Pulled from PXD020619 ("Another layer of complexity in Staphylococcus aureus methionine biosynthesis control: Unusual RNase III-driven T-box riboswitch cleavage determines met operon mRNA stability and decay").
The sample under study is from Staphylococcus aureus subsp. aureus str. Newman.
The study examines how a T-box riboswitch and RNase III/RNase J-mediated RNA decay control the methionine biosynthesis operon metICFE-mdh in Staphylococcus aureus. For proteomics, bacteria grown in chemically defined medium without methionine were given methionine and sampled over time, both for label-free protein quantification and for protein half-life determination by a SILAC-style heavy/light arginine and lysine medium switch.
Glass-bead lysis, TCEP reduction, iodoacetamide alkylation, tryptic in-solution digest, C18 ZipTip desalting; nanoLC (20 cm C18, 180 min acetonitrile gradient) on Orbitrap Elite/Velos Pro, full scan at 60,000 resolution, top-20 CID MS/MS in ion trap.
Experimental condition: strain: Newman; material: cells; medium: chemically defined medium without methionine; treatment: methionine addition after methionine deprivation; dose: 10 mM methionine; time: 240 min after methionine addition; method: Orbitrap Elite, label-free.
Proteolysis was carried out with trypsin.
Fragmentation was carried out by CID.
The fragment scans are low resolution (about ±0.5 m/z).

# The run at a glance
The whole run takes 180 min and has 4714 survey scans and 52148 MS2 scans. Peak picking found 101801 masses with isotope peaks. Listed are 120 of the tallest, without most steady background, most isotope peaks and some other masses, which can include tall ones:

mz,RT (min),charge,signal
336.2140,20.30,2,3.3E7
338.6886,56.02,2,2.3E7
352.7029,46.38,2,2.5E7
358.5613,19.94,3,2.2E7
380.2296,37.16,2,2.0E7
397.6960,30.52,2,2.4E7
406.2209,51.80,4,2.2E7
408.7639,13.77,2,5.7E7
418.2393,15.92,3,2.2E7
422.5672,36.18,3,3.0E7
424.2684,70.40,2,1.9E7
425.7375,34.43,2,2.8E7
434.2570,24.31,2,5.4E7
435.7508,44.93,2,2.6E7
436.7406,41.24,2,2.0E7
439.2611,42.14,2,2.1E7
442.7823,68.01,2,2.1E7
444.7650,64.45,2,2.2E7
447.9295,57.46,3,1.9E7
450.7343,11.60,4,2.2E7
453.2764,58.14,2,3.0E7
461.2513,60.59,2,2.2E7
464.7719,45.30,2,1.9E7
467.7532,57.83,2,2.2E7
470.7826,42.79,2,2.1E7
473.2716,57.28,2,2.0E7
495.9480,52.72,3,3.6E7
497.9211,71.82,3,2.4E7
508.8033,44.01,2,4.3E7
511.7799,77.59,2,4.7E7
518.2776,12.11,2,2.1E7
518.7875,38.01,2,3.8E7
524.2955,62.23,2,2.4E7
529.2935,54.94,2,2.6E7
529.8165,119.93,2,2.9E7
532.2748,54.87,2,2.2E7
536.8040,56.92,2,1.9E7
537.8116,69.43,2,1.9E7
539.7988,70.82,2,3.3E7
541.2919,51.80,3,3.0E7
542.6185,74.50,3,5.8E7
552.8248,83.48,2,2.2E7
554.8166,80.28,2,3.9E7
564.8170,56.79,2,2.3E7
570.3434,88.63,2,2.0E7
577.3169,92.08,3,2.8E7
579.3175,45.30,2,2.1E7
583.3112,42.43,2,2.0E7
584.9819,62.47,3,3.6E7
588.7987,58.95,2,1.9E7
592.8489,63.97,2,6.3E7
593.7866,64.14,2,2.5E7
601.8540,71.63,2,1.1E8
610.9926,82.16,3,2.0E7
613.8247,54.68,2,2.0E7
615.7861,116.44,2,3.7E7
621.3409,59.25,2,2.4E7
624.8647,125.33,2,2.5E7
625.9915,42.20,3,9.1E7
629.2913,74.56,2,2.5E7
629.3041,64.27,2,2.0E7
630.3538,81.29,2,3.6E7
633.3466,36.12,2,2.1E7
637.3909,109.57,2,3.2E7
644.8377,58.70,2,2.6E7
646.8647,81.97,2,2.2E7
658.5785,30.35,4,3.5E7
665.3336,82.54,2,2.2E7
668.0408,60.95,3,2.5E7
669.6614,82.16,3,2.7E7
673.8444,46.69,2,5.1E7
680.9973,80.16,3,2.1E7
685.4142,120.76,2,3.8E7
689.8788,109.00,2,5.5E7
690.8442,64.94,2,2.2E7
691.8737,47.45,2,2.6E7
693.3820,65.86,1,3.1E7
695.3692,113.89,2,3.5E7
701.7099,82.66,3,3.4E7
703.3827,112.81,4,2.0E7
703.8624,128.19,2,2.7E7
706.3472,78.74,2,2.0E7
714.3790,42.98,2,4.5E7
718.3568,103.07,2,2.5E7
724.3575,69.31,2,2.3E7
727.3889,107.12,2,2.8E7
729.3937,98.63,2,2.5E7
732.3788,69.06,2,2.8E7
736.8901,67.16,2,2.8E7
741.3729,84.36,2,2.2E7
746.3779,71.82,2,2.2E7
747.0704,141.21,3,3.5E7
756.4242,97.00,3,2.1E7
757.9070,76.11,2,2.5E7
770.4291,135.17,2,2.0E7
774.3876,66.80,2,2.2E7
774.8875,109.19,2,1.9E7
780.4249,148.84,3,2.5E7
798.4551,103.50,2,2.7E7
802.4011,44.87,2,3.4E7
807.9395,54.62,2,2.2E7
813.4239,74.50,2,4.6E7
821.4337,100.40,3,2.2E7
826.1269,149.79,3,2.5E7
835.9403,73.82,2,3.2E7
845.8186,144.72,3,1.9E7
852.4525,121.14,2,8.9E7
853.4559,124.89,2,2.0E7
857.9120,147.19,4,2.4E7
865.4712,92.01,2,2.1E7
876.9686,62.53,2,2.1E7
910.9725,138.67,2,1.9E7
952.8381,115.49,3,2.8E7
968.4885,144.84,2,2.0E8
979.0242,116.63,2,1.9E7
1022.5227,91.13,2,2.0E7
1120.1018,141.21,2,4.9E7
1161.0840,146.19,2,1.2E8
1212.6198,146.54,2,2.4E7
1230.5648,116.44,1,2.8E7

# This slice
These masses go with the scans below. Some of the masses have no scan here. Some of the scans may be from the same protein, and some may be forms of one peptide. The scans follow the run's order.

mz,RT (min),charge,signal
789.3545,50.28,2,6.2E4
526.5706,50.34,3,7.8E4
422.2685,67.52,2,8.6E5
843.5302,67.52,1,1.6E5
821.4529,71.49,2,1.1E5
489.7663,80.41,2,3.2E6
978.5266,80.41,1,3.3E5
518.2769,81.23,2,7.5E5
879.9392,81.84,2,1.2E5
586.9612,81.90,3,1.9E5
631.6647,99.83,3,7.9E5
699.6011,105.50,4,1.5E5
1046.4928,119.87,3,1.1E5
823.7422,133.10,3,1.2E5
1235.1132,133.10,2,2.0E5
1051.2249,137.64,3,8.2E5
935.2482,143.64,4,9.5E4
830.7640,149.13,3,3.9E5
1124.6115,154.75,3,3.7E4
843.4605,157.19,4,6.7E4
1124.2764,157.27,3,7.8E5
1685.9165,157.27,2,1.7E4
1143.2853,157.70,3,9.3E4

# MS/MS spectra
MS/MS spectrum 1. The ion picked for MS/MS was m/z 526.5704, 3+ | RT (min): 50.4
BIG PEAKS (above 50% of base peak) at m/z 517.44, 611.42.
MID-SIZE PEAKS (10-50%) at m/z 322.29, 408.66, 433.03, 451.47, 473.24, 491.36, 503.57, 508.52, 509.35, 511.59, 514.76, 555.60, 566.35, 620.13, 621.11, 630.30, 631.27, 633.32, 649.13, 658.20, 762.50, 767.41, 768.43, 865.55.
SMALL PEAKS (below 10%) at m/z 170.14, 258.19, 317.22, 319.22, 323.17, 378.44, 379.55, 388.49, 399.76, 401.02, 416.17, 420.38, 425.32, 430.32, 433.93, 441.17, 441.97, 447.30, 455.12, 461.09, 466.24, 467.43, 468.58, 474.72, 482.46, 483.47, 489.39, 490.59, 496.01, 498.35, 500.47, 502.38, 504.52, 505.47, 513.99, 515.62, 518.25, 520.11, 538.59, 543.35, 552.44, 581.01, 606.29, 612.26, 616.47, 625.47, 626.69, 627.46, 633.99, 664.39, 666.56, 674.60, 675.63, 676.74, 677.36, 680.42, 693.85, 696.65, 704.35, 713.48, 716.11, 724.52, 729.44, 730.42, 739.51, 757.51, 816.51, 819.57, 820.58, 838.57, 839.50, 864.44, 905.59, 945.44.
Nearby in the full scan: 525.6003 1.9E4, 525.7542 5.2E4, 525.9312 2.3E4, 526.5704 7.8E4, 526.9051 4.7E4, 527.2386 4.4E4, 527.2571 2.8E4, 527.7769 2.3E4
Top hit: DRPSSSWEWQN(deam)GK
Est. probability: 0.90
Alternatives: -
Fragment assignments: 319.22 -> y3, 408.66 -> b7++, 447.30 -> y4, 473.24 -> b8++, 474.72 -> y7++, 543.35 -> b5, 566.35 -> b9++, 630.30 -> b6 or b10++, 633.32 -> y5, 762.50 -> y6, 816.51 -> b7, 945.44 -> b8

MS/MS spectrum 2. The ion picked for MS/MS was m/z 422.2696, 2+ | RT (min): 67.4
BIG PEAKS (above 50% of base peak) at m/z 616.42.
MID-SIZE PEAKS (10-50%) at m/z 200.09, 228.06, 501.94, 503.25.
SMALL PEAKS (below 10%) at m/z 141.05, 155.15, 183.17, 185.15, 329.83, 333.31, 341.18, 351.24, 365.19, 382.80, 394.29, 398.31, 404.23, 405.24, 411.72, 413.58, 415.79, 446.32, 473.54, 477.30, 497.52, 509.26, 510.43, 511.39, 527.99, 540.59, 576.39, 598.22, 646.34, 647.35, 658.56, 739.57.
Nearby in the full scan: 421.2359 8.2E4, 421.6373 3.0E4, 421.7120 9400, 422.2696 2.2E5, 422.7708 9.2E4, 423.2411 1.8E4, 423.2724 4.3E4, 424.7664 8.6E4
Top hit: NILGLSVK
Est. probability: 0.99
Alternatives: -
Fragment assignments: 200.09 -> a2, 228.06 -> b2, 341.18 -> b3, 413.58 -> p-H2O++, 503.25 -> y5, 616.42 -> y6

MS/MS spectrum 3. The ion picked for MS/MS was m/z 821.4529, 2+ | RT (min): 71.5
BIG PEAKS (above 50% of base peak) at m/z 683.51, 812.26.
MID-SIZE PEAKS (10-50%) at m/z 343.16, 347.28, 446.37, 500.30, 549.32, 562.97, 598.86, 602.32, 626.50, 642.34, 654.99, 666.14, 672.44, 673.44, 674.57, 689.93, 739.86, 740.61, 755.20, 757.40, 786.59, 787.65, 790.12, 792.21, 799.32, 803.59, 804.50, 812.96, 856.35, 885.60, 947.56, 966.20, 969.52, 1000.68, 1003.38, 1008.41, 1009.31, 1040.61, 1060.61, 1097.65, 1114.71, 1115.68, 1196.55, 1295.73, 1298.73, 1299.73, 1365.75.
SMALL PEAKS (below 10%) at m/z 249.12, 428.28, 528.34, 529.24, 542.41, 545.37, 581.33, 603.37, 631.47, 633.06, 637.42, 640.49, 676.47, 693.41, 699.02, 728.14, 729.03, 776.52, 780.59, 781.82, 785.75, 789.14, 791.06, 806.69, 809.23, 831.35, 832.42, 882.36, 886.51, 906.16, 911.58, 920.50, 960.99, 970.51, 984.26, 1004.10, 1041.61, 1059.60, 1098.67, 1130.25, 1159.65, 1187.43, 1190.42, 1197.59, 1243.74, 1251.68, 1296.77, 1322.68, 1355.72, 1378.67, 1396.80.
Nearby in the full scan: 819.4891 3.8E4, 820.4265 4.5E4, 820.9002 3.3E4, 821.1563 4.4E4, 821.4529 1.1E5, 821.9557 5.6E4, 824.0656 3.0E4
Top hit: YIGGHNDVLAGVVTVK
Est. probability: 0.99
Alternatives: -
Fragment assignments: 249.12 -> a2, 347.28 -> y3, 428.28 -> y4-H2O, 446.37 -> y4, 500.30 -> a5, 528.34 -> b5, 545.37 -> y5, 602.32 -> y6, 603.37 -> y6 isotope, 626.50 -> y12++, 642.34 -> b6, 654.99 -> y13++, 673.44 -> y7, 683.51 -> y14++, 757.40 -> b7, 786.59 -> y8, 787.65 -> y8 isotope, 812.26 -> p-H2O++, 856.35 -> b8, 885.60 -> y9, 886.51 -> y9 isotope, 969.52 -> b9, 1000.68 -> y10, 1040.61 -> b10, 1041.61 -> b10 isotope, 1097.65 -> b11 or y11-NH3, 1114.71 -> y11, 1115.68 -> y11 isotope, 1196.55 -> b12, 1197.59 -> b12 isotope, 1251.68 -> y12, 1295.73 -> b13, 1296.77 -> b13 isotope, 1365.75 -> y14, 1378.67 -> b14-H2O, 1396.80 -> b14

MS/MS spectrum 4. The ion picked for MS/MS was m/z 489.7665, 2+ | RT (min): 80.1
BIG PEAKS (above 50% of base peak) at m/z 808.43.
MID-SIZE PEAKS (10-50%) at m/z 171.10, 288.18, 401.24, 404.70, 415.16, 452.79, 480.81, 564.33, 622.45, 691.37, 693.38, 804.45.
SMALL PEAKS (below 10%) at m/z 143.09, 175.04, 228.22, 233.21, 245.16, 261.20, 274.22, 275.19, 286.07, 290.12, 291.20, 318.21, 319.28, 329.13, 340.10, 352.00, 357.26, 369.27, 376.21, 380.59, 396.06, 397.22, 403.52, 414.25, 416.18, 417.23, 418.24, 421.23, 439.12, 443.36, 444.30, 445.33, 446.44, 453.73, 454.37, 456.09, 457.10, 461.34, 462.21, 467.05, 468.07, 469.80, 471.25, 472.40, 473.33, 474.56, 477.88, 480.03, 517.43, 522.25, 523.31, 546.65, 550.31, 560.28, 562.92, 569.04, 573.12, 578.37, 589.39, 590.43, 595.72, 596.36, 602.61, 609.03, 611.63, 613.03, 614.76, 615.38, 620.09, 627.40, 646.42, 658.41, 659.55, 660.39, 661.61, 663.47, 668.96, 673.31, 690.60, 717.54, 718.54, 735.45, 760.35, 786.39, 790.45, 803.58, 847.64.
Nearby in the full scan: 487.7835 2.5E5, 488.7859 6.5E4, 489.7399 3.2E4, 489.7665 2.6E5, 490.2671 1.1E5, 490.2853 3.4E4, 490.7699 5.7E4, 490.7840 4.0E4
Top hit: GIDEYLIR
Est. probability: 0.99
Alternatives: -
Fragment assignments: 143.09 -> a2, 171.10 -> b2, 175.04 -> y1, 286.07 -> b3, 288.18 -> y2, 397.22 -> b4-H2O, 401.24 -> y3, 404.70 -> y6++, 415.16 -> b4, 416.18 -> b4 isotope, 480.81 -> p-H2O++, 560.28 -> b5-H2O, 564.33 -> y4, 578.37 -> b5, 673.31 -> b6-H2O, 691.37 -> b6, 693.38 -> y5, 790.45 -> y6-H2O, 804.45 -> b7, 808.43 -> y6

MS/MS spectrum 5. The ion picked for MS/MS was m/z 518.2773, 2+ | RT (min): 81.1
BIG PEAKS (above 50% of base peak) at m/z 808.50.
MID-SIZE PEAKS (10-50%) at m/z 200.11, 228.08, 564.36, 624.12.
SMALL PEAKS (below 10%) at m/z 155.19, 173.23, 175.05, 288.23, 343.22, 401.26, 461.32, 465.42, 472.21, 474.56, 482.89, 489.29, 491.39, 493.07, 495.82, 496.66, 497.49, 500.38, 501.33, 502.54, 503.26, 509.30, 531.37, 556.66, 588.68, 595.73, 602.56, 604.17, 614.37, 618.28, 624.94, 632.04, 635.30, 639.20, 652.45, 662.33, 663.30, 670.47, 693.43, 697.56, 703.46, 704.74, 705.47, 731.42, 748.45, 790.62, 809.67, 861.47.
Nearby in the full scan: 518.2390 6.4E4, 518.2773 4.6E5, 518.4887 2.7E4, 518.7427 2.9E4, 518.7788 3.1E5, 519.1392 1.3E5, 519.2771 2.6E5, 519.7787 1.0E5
Against scan 4, the neutral mass is about 57.02 Da heavier. The peaks in common include that scan's y1, y2, y3, y4, y5 and y6. Moved by the same mass: scan 4's b2 to 228.08, b3 to 343.22, b4 to 472.21, b5 to 635.30, b6 to 748.45.
Top hit: (cam)-GIDEYLIR
Est. probability: 0.65
Alternatives: -
Fragment assignments: 175.05 -> y1, 200.11 -> a2, 228.08 -> b2, 288.23 -> y2, 343.22 -> b3, 401.26 -> y3, 461.32 -> y7++, 472.21 -> b4, 509.30 -> p-H2O++, 564.36 -> y4, 618.28 -> b5-NH3, 635.30 -> b5, 693.43 -> y5, 748.45 -> b6, 808.50 -> y6, 809.67 -> y6 isotope, 861.47 -> b7

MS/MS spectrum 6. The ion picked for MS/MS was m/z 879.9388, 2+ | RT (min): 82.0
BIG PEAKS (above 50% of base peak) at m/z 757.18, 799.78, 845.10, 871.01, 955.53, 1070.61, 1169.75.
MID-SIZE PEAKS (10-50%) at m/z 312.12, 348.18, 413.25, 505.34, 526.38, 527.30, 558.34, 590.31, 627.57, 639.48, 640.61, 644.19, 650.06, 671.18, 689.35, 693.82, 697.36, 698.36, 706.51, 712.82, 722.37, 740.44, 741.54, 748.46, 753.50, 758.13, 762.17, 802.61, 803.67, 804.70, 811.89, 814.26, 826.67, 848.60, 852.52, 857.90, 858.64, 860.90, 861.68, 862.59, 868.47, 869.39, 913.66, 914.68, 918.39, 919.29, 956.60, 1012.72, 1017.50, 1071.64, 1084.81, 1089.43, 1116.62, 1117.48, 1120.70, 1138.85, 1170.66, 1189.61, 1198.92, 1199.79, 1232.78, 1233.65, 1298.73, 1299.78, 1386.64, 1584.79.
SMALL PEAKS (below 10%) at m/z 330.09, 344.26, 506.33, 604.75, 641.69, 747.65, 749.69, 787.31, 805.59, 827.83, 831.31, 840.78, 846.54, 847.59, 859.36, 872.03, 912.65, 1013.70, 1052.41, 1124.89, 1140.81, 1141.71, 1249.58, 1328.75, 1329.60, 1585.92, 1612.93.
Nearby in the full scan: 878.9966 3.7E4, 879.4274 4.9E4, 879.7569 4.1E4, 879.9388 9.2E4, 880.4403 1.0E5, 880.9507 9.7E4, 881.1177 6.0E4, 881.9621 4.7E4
Top hit: MDTLEVDSQTLLTHR
Est. probability: 0.99
Alternatives: -
Fragment assignments: 312.12 -> y2, 330.09 -> b3-H2O, 348.18 -> b3, 413.25 -> y3, 526.38 -> y4, 527.30 -> y4 isotope, 590.31 -> b5, 639.48 -> y5, 640.61 -> y5 isotope, 650.06 -> y11++, 689.35 -> b6, 706.51 -> y12++, 740.44 -> y6, 741.54 -> y6 isotope, 757.18 -> y13++, 868.47 -> y7, 871.01 -> p-H2O++, 955.53 -> y8, 956.60 -> y8 isotope, 1070.61 -> y9, 1071.64 -> y9 isotope, 1169.75 -> y10, 1170.66 -> y10 isotope, 1233.65 -> b11, 1298.73 -> y11, 1299.78 -> y11 isotope, 1328.75 -> b12-H2O, 1329.60 -> b12-H2O isotope, 1584.79 -> b14, 1585.92 -> b14 isotope

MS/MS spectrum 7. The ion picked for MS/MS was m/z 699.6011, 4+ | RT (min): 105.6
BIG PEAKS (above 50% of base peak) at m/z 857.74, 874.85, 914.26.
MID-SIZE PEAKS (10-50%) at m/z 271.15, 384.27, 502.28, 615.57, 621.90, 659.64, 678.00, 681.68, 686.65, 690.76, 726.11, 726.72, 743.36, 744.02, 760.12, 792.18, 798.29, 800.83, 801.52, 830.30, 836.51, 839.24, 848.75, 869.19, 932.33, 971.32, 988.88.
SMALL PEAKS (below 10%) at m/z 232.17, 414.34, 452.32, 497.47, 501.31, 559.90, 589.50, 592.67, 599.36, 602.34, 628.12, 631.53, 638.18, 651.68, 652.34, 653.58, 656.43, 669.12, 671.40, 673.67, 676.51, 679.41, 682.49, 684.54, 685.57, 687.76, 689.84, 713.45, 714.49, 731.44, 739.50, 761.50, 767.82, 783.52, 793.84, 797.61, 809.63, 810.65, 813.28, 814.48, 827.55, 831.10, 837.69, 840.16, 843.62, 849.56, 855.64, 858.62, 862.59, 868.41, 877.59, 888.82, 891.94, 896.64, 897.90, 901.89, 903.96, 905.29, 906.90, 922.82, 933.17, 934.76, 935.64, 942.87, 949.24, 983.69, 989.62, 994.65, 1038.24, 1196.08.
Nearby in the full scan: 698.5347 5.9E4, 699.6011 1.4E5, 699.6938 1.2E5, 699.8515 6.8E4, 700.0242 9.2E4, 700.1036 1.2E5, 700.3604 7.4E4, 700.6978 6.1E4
Top hit: SSDDNTTVLSVGTGGHTLTLHLLEDGR
Est. probability: 0.99
Alternatives: -
Fragment assignments: 232.17 -> y2, 621.90 -> y18+++, 659.64 -> y19+++, 726.11 -> y21+++, 731.44 -> y13++, 760.12 -> y14++ or y22+++, 801.52 -> y15-H2O++, 839.24 -> y16++ or y7, 874.85 -> y25+++ or b26+++, 888.82 -> y17++, 932.33 -> y18++, 988.88 -> y19++

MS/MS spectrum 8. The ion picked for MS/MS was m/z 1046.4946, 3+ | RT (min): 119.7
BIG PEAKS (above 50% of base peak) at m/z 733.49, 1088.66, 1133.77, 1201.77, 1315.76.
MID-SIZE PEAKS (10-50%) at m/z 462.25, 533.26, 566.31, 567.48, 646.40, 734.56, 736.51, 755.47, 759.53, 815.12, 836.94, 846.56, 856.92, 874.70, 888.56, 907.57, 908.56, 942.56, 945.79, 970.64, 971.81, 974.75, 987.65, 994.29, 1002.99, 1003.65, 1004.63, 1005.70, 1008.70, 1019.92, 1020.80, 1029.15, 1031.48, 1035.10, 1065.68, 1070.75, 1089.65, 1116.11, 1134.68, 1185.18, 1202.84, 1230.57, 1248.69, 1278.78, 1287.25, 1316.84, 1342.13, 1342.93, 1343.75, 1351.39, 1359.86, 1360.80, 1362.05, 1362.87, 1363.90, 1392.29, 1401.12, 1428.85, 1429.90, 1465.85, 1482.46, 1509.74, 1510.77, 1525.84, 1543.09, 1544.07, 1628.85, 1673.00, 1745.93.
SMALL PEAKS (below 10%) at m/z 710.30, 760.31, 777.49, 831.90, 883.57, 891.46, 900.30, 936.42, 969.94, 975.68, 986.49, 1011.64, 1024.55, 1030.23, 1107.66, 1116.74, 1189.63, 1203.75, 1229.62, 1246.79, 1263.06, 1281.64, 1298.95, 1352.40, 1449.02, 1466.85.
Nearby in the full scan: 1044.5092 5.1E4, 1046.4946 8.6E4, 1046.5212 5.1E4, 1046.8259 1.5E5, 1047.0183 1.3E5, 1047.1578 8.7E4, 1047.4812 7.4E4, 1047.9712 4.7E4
Top hit: NMGIGAGDHLVSEALYFNDPEGNGIEVYR
Est. probability: 0.99
Alternatives: -
Fragment assignments: 566.31 -> y4, 733.49 -> b15++, 736.51 -> y6, 815.12 -> b16++, 836.94 -> y14++, 846.56 -> y22+++, 888.56 -> b17++, 907.57 -> y8, 945.79 -> b18++, 1002.99 -> b19++, 1065.68 -> b11, 1116.11 -> b21++, 1133.77 -> y10, 1201.77 -> b23++, 1248.69 -> y11, 1281.64 -> b13, 1351.39 -> b26++, 1362.05 -> y25++, 1362.87 -> y12, 1363.90 -> y12 isotope, 1401.12 -> b27++, 1465.85 -> b15, 1466.85 -> b15 isotope, 1482.46 -> b28++, 1509.74 -> y13, 1510.77 -> y13 isotope, 1628.85 -> b16, 1673.00 -> y14

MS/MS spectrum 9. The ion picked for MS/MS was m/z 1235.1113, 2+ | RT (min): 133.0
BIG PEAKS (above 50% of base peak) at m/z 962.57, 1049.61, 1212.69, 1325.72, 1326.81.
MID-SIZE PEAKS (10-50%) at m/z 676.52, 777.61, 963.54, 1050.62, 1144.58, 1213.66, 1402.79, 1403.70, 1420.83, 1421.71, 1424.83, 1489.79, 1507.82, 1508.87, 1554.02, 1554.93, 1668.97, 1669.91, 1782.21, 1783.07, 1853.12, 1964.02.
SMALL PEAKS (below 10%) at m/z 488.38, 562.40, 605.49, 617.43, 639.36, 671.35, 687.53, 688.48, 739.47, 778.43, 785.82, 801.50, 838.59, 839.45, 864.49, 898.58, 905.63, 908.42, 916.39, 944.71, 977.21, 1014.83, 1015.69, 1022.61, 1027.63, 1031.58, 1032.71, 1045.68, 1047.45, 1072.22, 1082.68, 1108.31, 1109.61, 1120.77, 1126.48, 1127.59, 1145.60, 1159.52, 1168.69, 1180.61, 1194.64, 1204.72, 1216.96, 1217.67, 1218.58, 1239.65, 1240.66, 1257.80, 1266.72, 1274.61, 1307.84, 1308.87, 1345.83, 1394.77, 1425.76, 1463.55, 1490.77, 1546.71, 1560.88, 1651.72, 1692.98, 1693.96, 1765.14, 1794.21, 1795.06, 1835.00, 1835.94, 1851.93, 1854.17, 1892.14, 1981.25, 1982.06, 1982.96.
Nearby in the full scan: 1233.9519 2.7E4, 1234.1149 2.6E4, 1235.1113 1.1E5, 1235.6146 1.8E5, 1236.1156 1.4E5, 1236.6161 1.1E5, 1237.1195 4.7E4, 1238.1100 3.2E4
Top hit: C(cam)QSLQAIDEVLYSGQTGMLSLR
Est. probability: 0.99
Alternatives: -
Fragment assignments: 488.38 -> y4, 617.43 -> b5, 671.35 -> b6-NH3, 676.52 -> y6, 777.61 -> y7, 778.43 -> y7 isotope, 801.50 -> b7, 898.58 -> b8-H2O, 905.63 -> y8, 916.39 -> b8, 944.71 -> y9-H2O, 962.57 -> y9, 963.54 -> y9 isotope, 1027.63 -> b9-H2O, 1031.58 -> y10-H2O, 1045.68 -> b9, 1049.61 -> y10, 1050.62 -> y10 isotope, 1127.59 -> b10-NH3, 1144.58 -> b10, 1145.60 -> b10 isotope, 1194.64 -> y11-H2O, 1212.69 -> y11, 1213.66 -> y11 isotope, 1239.65 -> b11-H2O, 1240.66 -> b11-NH3, 1257.80 -> b11, 1307.84 -> y12-H2O, 1325.72 -> y12, 1326.81 -> y12 isotope, 1402.79 -> b12-H2O, 1403.70 -> b12-NH3, 1420.83 -> b12, 1421.71 -> b12 isotope, 1424.83 -> y13, 1425.76 -> y13 isotope, 1489.79 -> b13-H2O, 1507.82 -> b13, 1508.87 -> b13 isotope, 1546.71 -> b14-H2O, 1554.02 -> y14, 1554.93 -> y14 isotope, 1668.97 -> y15, 1669.91 -> y15 isotope, 1692.98 -> b15, 1693.96 -> b15 isotope, 1782.21 -> y16, 1835.00 -> y17-H2O, 1853.12 -> y17, 1854.17 -> y17 isotope, 1964.02 -> b18-H2O or y18-NH3, 1981.25 -> y18

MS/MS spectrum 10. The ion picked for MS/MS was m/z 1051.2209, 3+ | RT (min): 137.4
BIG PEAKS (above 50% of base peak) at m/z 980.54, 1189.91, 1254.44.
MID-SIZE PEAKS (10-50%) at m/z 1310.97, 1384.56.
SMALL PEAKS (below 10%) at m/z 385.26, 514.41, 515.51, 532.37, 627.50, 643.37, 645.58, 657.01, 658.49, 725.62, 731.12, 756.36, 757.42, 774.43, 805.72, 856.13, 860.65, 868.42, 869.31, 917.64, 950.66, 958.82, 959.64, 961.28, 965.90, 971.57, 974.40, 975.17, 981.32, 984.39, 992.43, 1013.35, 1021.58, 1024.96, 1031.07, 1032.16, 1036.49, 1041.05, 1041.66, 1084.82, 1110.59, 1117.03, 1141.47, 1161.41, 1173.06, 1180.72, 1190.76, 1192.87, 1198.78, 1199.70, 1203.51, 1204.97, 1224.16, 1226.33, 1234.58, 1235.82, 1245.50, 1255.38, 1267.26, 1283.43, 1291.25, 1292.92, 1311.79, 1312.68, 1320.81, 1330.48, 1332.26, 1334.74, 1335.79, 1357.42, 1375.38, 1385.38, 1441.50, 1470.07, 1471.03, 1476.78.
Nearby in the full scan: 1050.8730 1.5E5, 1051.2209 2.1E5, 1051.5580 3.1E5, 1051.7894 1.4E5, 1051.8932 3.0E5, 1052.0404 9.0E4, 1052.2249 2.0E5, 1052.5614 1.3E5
Top hit: TVALFIEPISNPQMIAIDVKPYYQLC(cam)K
Est. probability: 0.90
Alternatives: -
Fragment assignments: 514.41 -> b5-H2O, 515.51 -> b5-H2O isotope, 627.50 -> b6-H2O, 756.36 -> b7-H2O, 757.42 -> b7-H2O isotope, 774.43 -> b7, 1032.16 -> y17-H2O++, 1041.05 -> y17++, 1084.82 -> y18++, 1141.47 -> y19++, 1189.91 -> y20++, 1198.78 -> y9, 1199.70 -> y9 isotope, 1254.44 -> y21++, 1310.97 -> y22++, 1384.56 -> y23++

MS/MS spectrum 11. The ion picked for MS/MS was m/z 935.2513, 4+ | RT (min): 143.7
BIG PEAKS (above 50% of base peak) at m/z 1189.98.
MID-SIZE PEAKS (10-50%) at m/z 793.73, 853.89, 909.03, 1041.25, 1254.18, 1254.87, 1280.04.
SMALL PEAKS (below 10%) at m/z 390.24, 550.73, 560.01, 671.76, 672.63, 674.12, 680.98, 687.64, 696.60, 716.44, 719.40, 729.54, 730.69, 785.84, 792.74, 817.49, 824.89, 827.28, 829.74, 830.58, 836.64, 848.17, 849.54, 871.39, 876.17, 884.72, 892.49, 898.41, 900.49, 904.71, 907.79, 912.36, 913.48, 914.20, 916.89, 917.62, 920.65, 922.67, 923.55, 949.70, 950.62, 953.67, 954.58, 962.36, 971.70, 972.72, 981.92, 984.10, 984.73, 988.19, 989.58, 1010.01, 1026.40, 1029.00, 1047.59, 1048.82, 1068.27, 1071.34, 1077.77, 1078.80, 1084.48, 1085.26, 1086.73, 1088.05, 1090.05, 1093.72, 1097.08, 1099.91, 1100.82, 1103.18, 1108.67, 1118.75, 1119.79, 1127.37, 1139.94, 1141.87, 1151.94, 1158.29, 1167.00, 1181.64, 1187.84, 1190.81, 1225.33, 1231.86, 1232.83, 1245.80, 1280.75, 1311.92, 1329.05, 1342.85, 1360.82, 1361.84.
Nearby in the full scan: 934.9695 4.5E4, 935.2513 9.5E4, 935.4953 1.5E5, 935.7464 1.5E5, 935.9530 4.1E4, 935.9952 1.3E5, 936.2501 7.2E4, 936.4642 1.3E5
Relative to scan 10, this peptide measures about 586.34 Da heavier. Recurring here: that scan's y17++, y20++ and y21++. Shifted by that mass: scan 10's b7 to 1360.82 (b12 here).
Top hit: EITDKTVALFIEPISNPQMIAIDVKPYYQLC(cam)K
Est. probability: 0.90
Alternatives: -
Fragment assignments: 793.73 -> y20+++, 836.64 -> y21+++, 971.70 -> b9, 972.72 -> b9 isotope, 984.10 -> y16++, 1041.25 -> y17++, 1118.75 -> b10, 1119.79 -> b10 isotope, 1189.98 -> y20++, 1231.86 -> b11, 1232.83 -> b11 isotope, 1254.18 -> y21++, 1360.82 -> b12, 1361.84 -> b12 isotope

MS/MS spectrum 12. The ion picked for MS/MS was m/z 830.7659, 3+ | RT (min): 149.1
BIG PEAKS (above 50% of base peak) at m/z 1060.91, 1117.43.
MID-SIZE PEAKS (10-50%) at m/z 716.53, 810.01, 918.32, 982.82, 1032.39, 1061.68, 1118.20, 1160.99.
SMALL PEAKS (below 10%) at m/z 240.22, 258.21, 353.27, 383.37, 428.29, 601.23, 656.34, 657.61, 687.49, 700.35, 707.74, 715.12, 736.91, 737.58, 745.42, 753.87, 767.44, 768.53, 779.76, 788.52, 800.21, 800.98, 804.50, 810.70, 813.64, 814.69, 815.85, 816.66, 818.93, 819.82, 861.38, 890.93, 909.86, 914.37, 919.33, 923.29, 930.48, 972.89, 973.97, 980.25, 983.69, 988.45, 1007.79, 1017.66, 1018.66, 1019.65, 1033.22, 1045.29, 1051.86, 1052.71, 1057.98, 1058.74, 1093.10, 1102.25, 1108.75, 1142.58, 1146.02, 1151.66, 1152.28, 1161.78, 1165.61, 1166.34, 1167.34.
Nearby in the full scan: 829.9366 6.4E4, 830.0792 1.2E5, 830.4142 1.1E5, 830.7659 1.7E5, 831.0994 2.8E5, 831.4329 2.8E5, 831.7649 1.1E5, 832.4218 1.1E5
Top hit: (cam)-LSLGVENYEDIERDIIQALDK
Est. probability: 0.65
Alternatives: -
Fragment assignments: 353.27 -> b3-H2O, 657.61 -> y11++, 715.12 -> y12++, 918.32 -> y15++, 982.82 -> y16++, 1032.39 -> y17++, 1060.91 -> y18++, 1117.43 -> y19++, 1151.66 -> y20-H2O++, 1160.99 -> y20++

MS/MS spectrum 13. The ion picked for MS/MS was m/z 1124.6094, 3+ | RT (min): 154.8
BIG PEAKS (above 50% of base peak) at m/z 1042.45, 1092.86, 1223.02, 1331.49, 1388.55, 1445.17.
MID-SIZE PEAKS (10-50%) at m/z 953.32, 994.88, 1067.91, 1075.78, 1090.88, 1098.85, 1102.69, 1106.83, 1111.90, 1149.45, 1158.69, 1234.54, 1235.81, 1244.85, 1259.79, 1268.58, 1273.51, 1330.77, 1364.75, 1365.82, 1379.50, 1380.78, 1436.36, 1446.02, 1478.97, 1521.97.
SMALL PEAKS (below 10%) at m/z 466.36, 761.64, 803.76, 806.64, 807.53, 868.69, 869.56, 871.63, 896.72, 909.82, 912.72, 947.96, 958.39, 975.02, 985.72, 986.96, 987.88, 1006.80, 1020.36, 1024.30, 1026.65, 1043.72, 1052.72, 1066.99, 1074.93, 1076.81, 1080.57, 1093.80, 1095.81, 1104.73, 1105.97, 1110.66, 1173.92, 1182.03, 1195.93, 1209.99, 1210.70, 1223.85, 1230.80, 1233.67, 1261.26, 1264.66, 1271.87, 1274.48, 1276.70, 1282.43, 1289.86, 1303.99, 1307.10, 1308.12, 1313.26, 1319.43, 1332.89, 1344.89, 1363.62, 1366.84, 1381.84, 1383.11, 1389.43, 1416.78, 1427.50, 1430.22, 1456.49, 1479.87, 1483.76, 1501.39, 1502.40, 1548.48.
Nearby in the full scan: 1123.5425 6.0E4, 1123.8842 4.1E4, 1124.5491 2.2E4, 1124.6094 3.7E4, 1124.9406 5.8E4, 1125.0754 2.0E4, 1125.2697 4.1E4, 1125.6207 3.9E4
Top hit: GLLSIIDN(deam)TFLTPYLSTPLAEGADIVLHSATK
Est. probability: 0.50
Alternatives: -
Fragment assignments: 466.36 -> b5-H2O, 761.64 -> y15++, 868.69 -> y8, 975.02 -> b18++, 1042.45 -> y20++, 1092.86 -> y21++, 1149.45 -> y22++, 1223.02 -> y23++, 1273.51 -> y24++, 1289.86 -> b12, 1330.77 -> y25++, 1388.55 -> y26++, 1445.17 -> y27++, 1483.76 -> b28++, 1501.39 -> y28++, 1521.97 -> y15

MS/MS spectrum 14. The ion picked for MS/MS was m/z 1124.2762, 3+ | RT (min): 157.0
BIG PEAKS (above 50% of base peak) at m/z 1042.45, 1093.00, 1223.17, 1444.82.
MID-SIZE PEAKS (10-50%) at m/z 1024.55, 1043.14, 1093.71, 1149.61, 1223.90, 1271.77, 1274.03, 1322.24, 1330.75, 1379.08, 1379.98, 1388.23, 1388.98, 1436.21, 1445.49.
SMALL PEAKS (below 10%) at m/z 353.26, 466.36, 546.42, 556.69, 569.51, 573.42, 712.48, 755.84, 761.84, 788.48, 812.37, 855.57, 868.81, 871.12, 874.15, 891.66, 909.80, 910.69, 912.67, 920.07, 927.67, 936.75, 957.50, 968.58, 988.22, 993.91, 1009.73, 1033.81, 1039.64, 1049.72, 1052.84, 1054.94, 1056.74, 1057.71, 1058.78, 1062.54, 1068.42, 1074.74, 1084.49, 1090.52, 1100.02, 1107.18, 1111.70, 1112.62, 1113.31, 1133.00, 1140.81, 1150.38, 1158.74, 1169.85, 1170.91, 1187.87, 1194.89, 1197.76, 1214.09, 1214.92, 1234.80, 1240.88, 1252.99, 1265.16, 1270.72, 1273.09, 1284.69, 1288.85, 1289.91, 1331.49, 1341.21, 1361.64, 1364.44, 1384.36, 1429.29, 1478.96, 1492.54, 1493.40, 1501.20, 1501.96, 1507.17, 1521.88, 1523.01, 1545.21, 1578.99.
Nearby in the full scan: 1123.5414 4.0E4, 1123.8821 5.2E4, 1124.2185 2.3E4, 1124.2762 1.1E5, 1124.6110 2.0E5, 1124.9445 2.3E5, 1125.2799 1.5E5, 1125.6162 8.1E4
Top hit: GLLSIIDNTFLTPYLSTPLAEGADIVLHSATK
Est. probability: 0.99
Alternatives: -
Fragment assignments: 353.26 -> b4-H2O, 712.48 -> b7, 855.57 -> y17++, 1042.45 -> y20++, 1093.00 -> y21++, 1093.71 -> y11-H2O, 1111.70 -> y11, 1149.61 -> y22++, 1270.72 -> b12-H2O, 1271.77 -> b12-NH3, 1288.85 -> b12, 1289.91 -> b12 isotope, 1379.08 -> y26-H2O++ or y26-NH3++, 1521.88 -> y15, 1523.01 -> y15 isotope

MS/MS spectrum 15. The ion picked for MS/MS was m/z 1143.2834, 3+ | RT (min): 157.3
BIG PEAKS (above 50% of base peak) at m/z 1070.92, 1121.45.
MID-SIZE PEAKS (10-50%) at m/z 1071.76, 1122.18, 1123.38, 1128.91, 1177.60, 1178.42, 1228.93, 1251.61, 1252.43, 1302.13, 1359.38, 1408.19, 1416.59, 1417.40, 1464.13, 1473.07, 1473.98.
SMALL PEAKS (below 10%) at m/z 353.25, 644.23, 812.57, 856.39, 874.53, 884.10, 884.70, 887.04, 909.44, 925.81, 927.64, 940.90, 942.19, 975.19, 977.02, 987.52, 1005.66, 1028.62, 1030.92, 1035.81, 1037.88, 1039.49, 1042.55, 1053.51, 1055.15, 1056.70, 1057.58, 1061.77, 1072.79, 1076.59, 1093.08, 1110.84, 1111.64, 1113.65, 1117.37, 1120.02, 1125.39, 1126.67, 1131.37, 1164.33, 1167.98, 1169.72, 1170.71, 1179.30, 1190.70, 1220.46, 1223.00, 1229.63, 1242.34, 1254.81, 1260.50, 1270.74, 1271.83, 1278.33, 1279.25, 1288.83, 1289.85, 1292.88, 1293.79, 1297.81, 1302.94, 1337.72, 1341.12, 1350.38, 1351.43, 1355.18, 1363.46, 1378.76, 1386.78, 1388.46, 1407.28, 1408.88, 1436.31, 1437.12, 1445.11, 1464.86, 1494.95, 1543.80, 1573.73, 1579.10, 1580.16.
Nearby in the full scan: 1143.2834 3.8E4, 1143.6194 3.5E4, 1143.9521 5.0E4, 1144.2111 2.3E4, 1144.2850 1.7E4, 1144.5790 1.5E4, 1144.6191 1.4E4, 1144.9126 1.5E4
Top hit: GLLSIIDNTFLTPYLSTPLAEGADIVLH(cam)SATK
Est. probability: 0.25
Alternatives: GLLSIIDNTFLTPYLSTPLAE(cam)GADIVLHSATK, probability 0.05
The peaks do not settle the modification site.
Fragment assignments (best match): 353.25 -> b4-H2O, 812.57 -> y7, 884.10 -> y17++, 927.64 -> b9, 1070.92 -> y20++, 1121.45 -> y21++, 1177.60 -> y22++, 1251.61 -> y23++, 1270.74 -> b12-H2O, 1271.83 -> b12-H2O isotope, 1288.83 -> b12, 1289.85 -> b12 isotope, 1297.81 -> y12, 1302.13 -> y24++, 1416.59 -> y26++, 1473.07 -> y27++

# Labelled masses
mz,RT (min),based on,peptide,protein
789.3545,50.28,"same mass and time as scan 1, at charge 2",DRPSSSWEWQN(deam)GK,Bleomycin resistance protein (A0A0H3KF41)
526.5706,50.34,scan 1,DRPSSSWEWQN(deam)GK,Bleomycin resistance protein (A0A0H3KF41)
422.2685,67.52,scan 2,NILGLSVK,Bleomycin resistance protein (A0A0H3KF41)
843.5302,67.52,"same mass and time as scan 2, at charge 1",NILGLSVK,Bleomycin resistance protein (A0A0H3KF41)
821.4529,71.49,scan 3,YIGGHNDVLAGVVTVK,homocysteine desulfhydrase (A0A0H3KEB2)
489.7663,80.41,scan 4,GIDEYLIR,homocysteine desulfhydrase (A0A0H3KEB2)
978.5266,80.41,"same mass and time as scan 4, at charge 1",GIDEYLIR,homocysteine desulfhydrase (A0A0H3KEB2)
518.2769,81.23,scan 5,(cam)-GIDEYLIR (uncertain),"homocysteine desulfhydrase (A0A0H3KEB2), if the peptide is right"
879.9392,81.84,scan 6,MDTLEVDSQTLLTHR,Bleomycin resistance protein (A0A0H3KF41)
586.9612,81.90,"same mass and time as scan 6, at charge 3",MDTLEVDSQTLLTHR,Bleomycin resistance protein (A0A0H3KF41)
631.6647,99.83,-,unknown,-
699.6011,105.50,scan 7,SSDDNTTVLSVGTGGHTLTLHLLEDGR,Bleomycin resistance protein (A0A0H3KF41)
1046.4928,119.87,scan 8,NMGIGAGDHLVSEALYFNDPEGNGIEVYR,Bleomycin resistance protein (A0A0H3KF41)
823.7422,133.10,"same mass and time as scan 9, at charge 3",C(cam)QSLQAIDEVLYSGQTGMLSLR,homocysteine desulfhydrase (A0A0H3KEB2)
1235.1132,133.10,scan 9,C(cam)QSLQAIDEVLYSGQTGMLSLR,homocysteine desulfhydrase (A0A0H3KEB2)
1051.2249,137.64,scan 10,TVALFIEPISNPQMIAIDVKPYYQLC(cam)K,homocysteine desulfhydrase (A0A0H3KEB2)
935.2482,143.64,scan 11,EITDKTVALFIEPISNPQMIAIDVKPYYQLC(cam)K,homocysteine desulfhydrase (A0A0H3KEB2)
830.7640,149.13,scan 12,(cam)-LSLGVENYEDIERDIIQALDK (uncertain),"homocysteine desulfhydrase (A0A0H3KEB2), if the peptide is right"
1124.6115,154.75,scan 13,GLLSIIDN(deam)TFLTPYLSTPLAEGADIVLHSATK (only a guess),"homocysteine desulfhydrase (A0A0H3KEB2), if the peptide is right"
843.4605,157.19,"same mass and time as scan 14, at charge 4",GLLSIIDNTFLTPYLSTPLAEGADIVLHSATK,homocysteine desulfhydrase (A0A0H3KEB2)
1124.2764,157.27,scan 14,GLLSIIDNTFLTPYLSTPLAEGADIVLHSATK,homocysteine desulfhydrase (A0A0H3KEB2)
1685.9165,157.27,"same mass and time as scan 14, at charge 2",GLLSIIDNTFLTPYLSTPLAEGADIVLHSATK,homocysteine desulfhydrase (A0A0H3KEB2)
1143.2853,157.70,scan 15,GLLSIIDNTFLTPYLSTPLAEGADIVLH(cam)SATK (only a guess),"homocysteine desulfhydrase (A0A0H3KEB2), if the peptide is right"

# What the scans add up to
- Scans 1, 2, 6, 7 and 8: 5 peptides of Bleomycin resistance protein (NWMN_2420, A0A0H3KF41). These scans cover residues 30-64, 97-138 and 141-155 of its 268 residues.
- Scans 3, 4, 9, 10, 11 and 14: 6 peptides of homocysteine desulfhydrase (NWMN_0351, A0A0H3KEB2). These scans cover residues 128-159, 162-209, 261-282 and 332-339 of its 367 residues. Scans 5, 12, 13 and 15 may belong here too.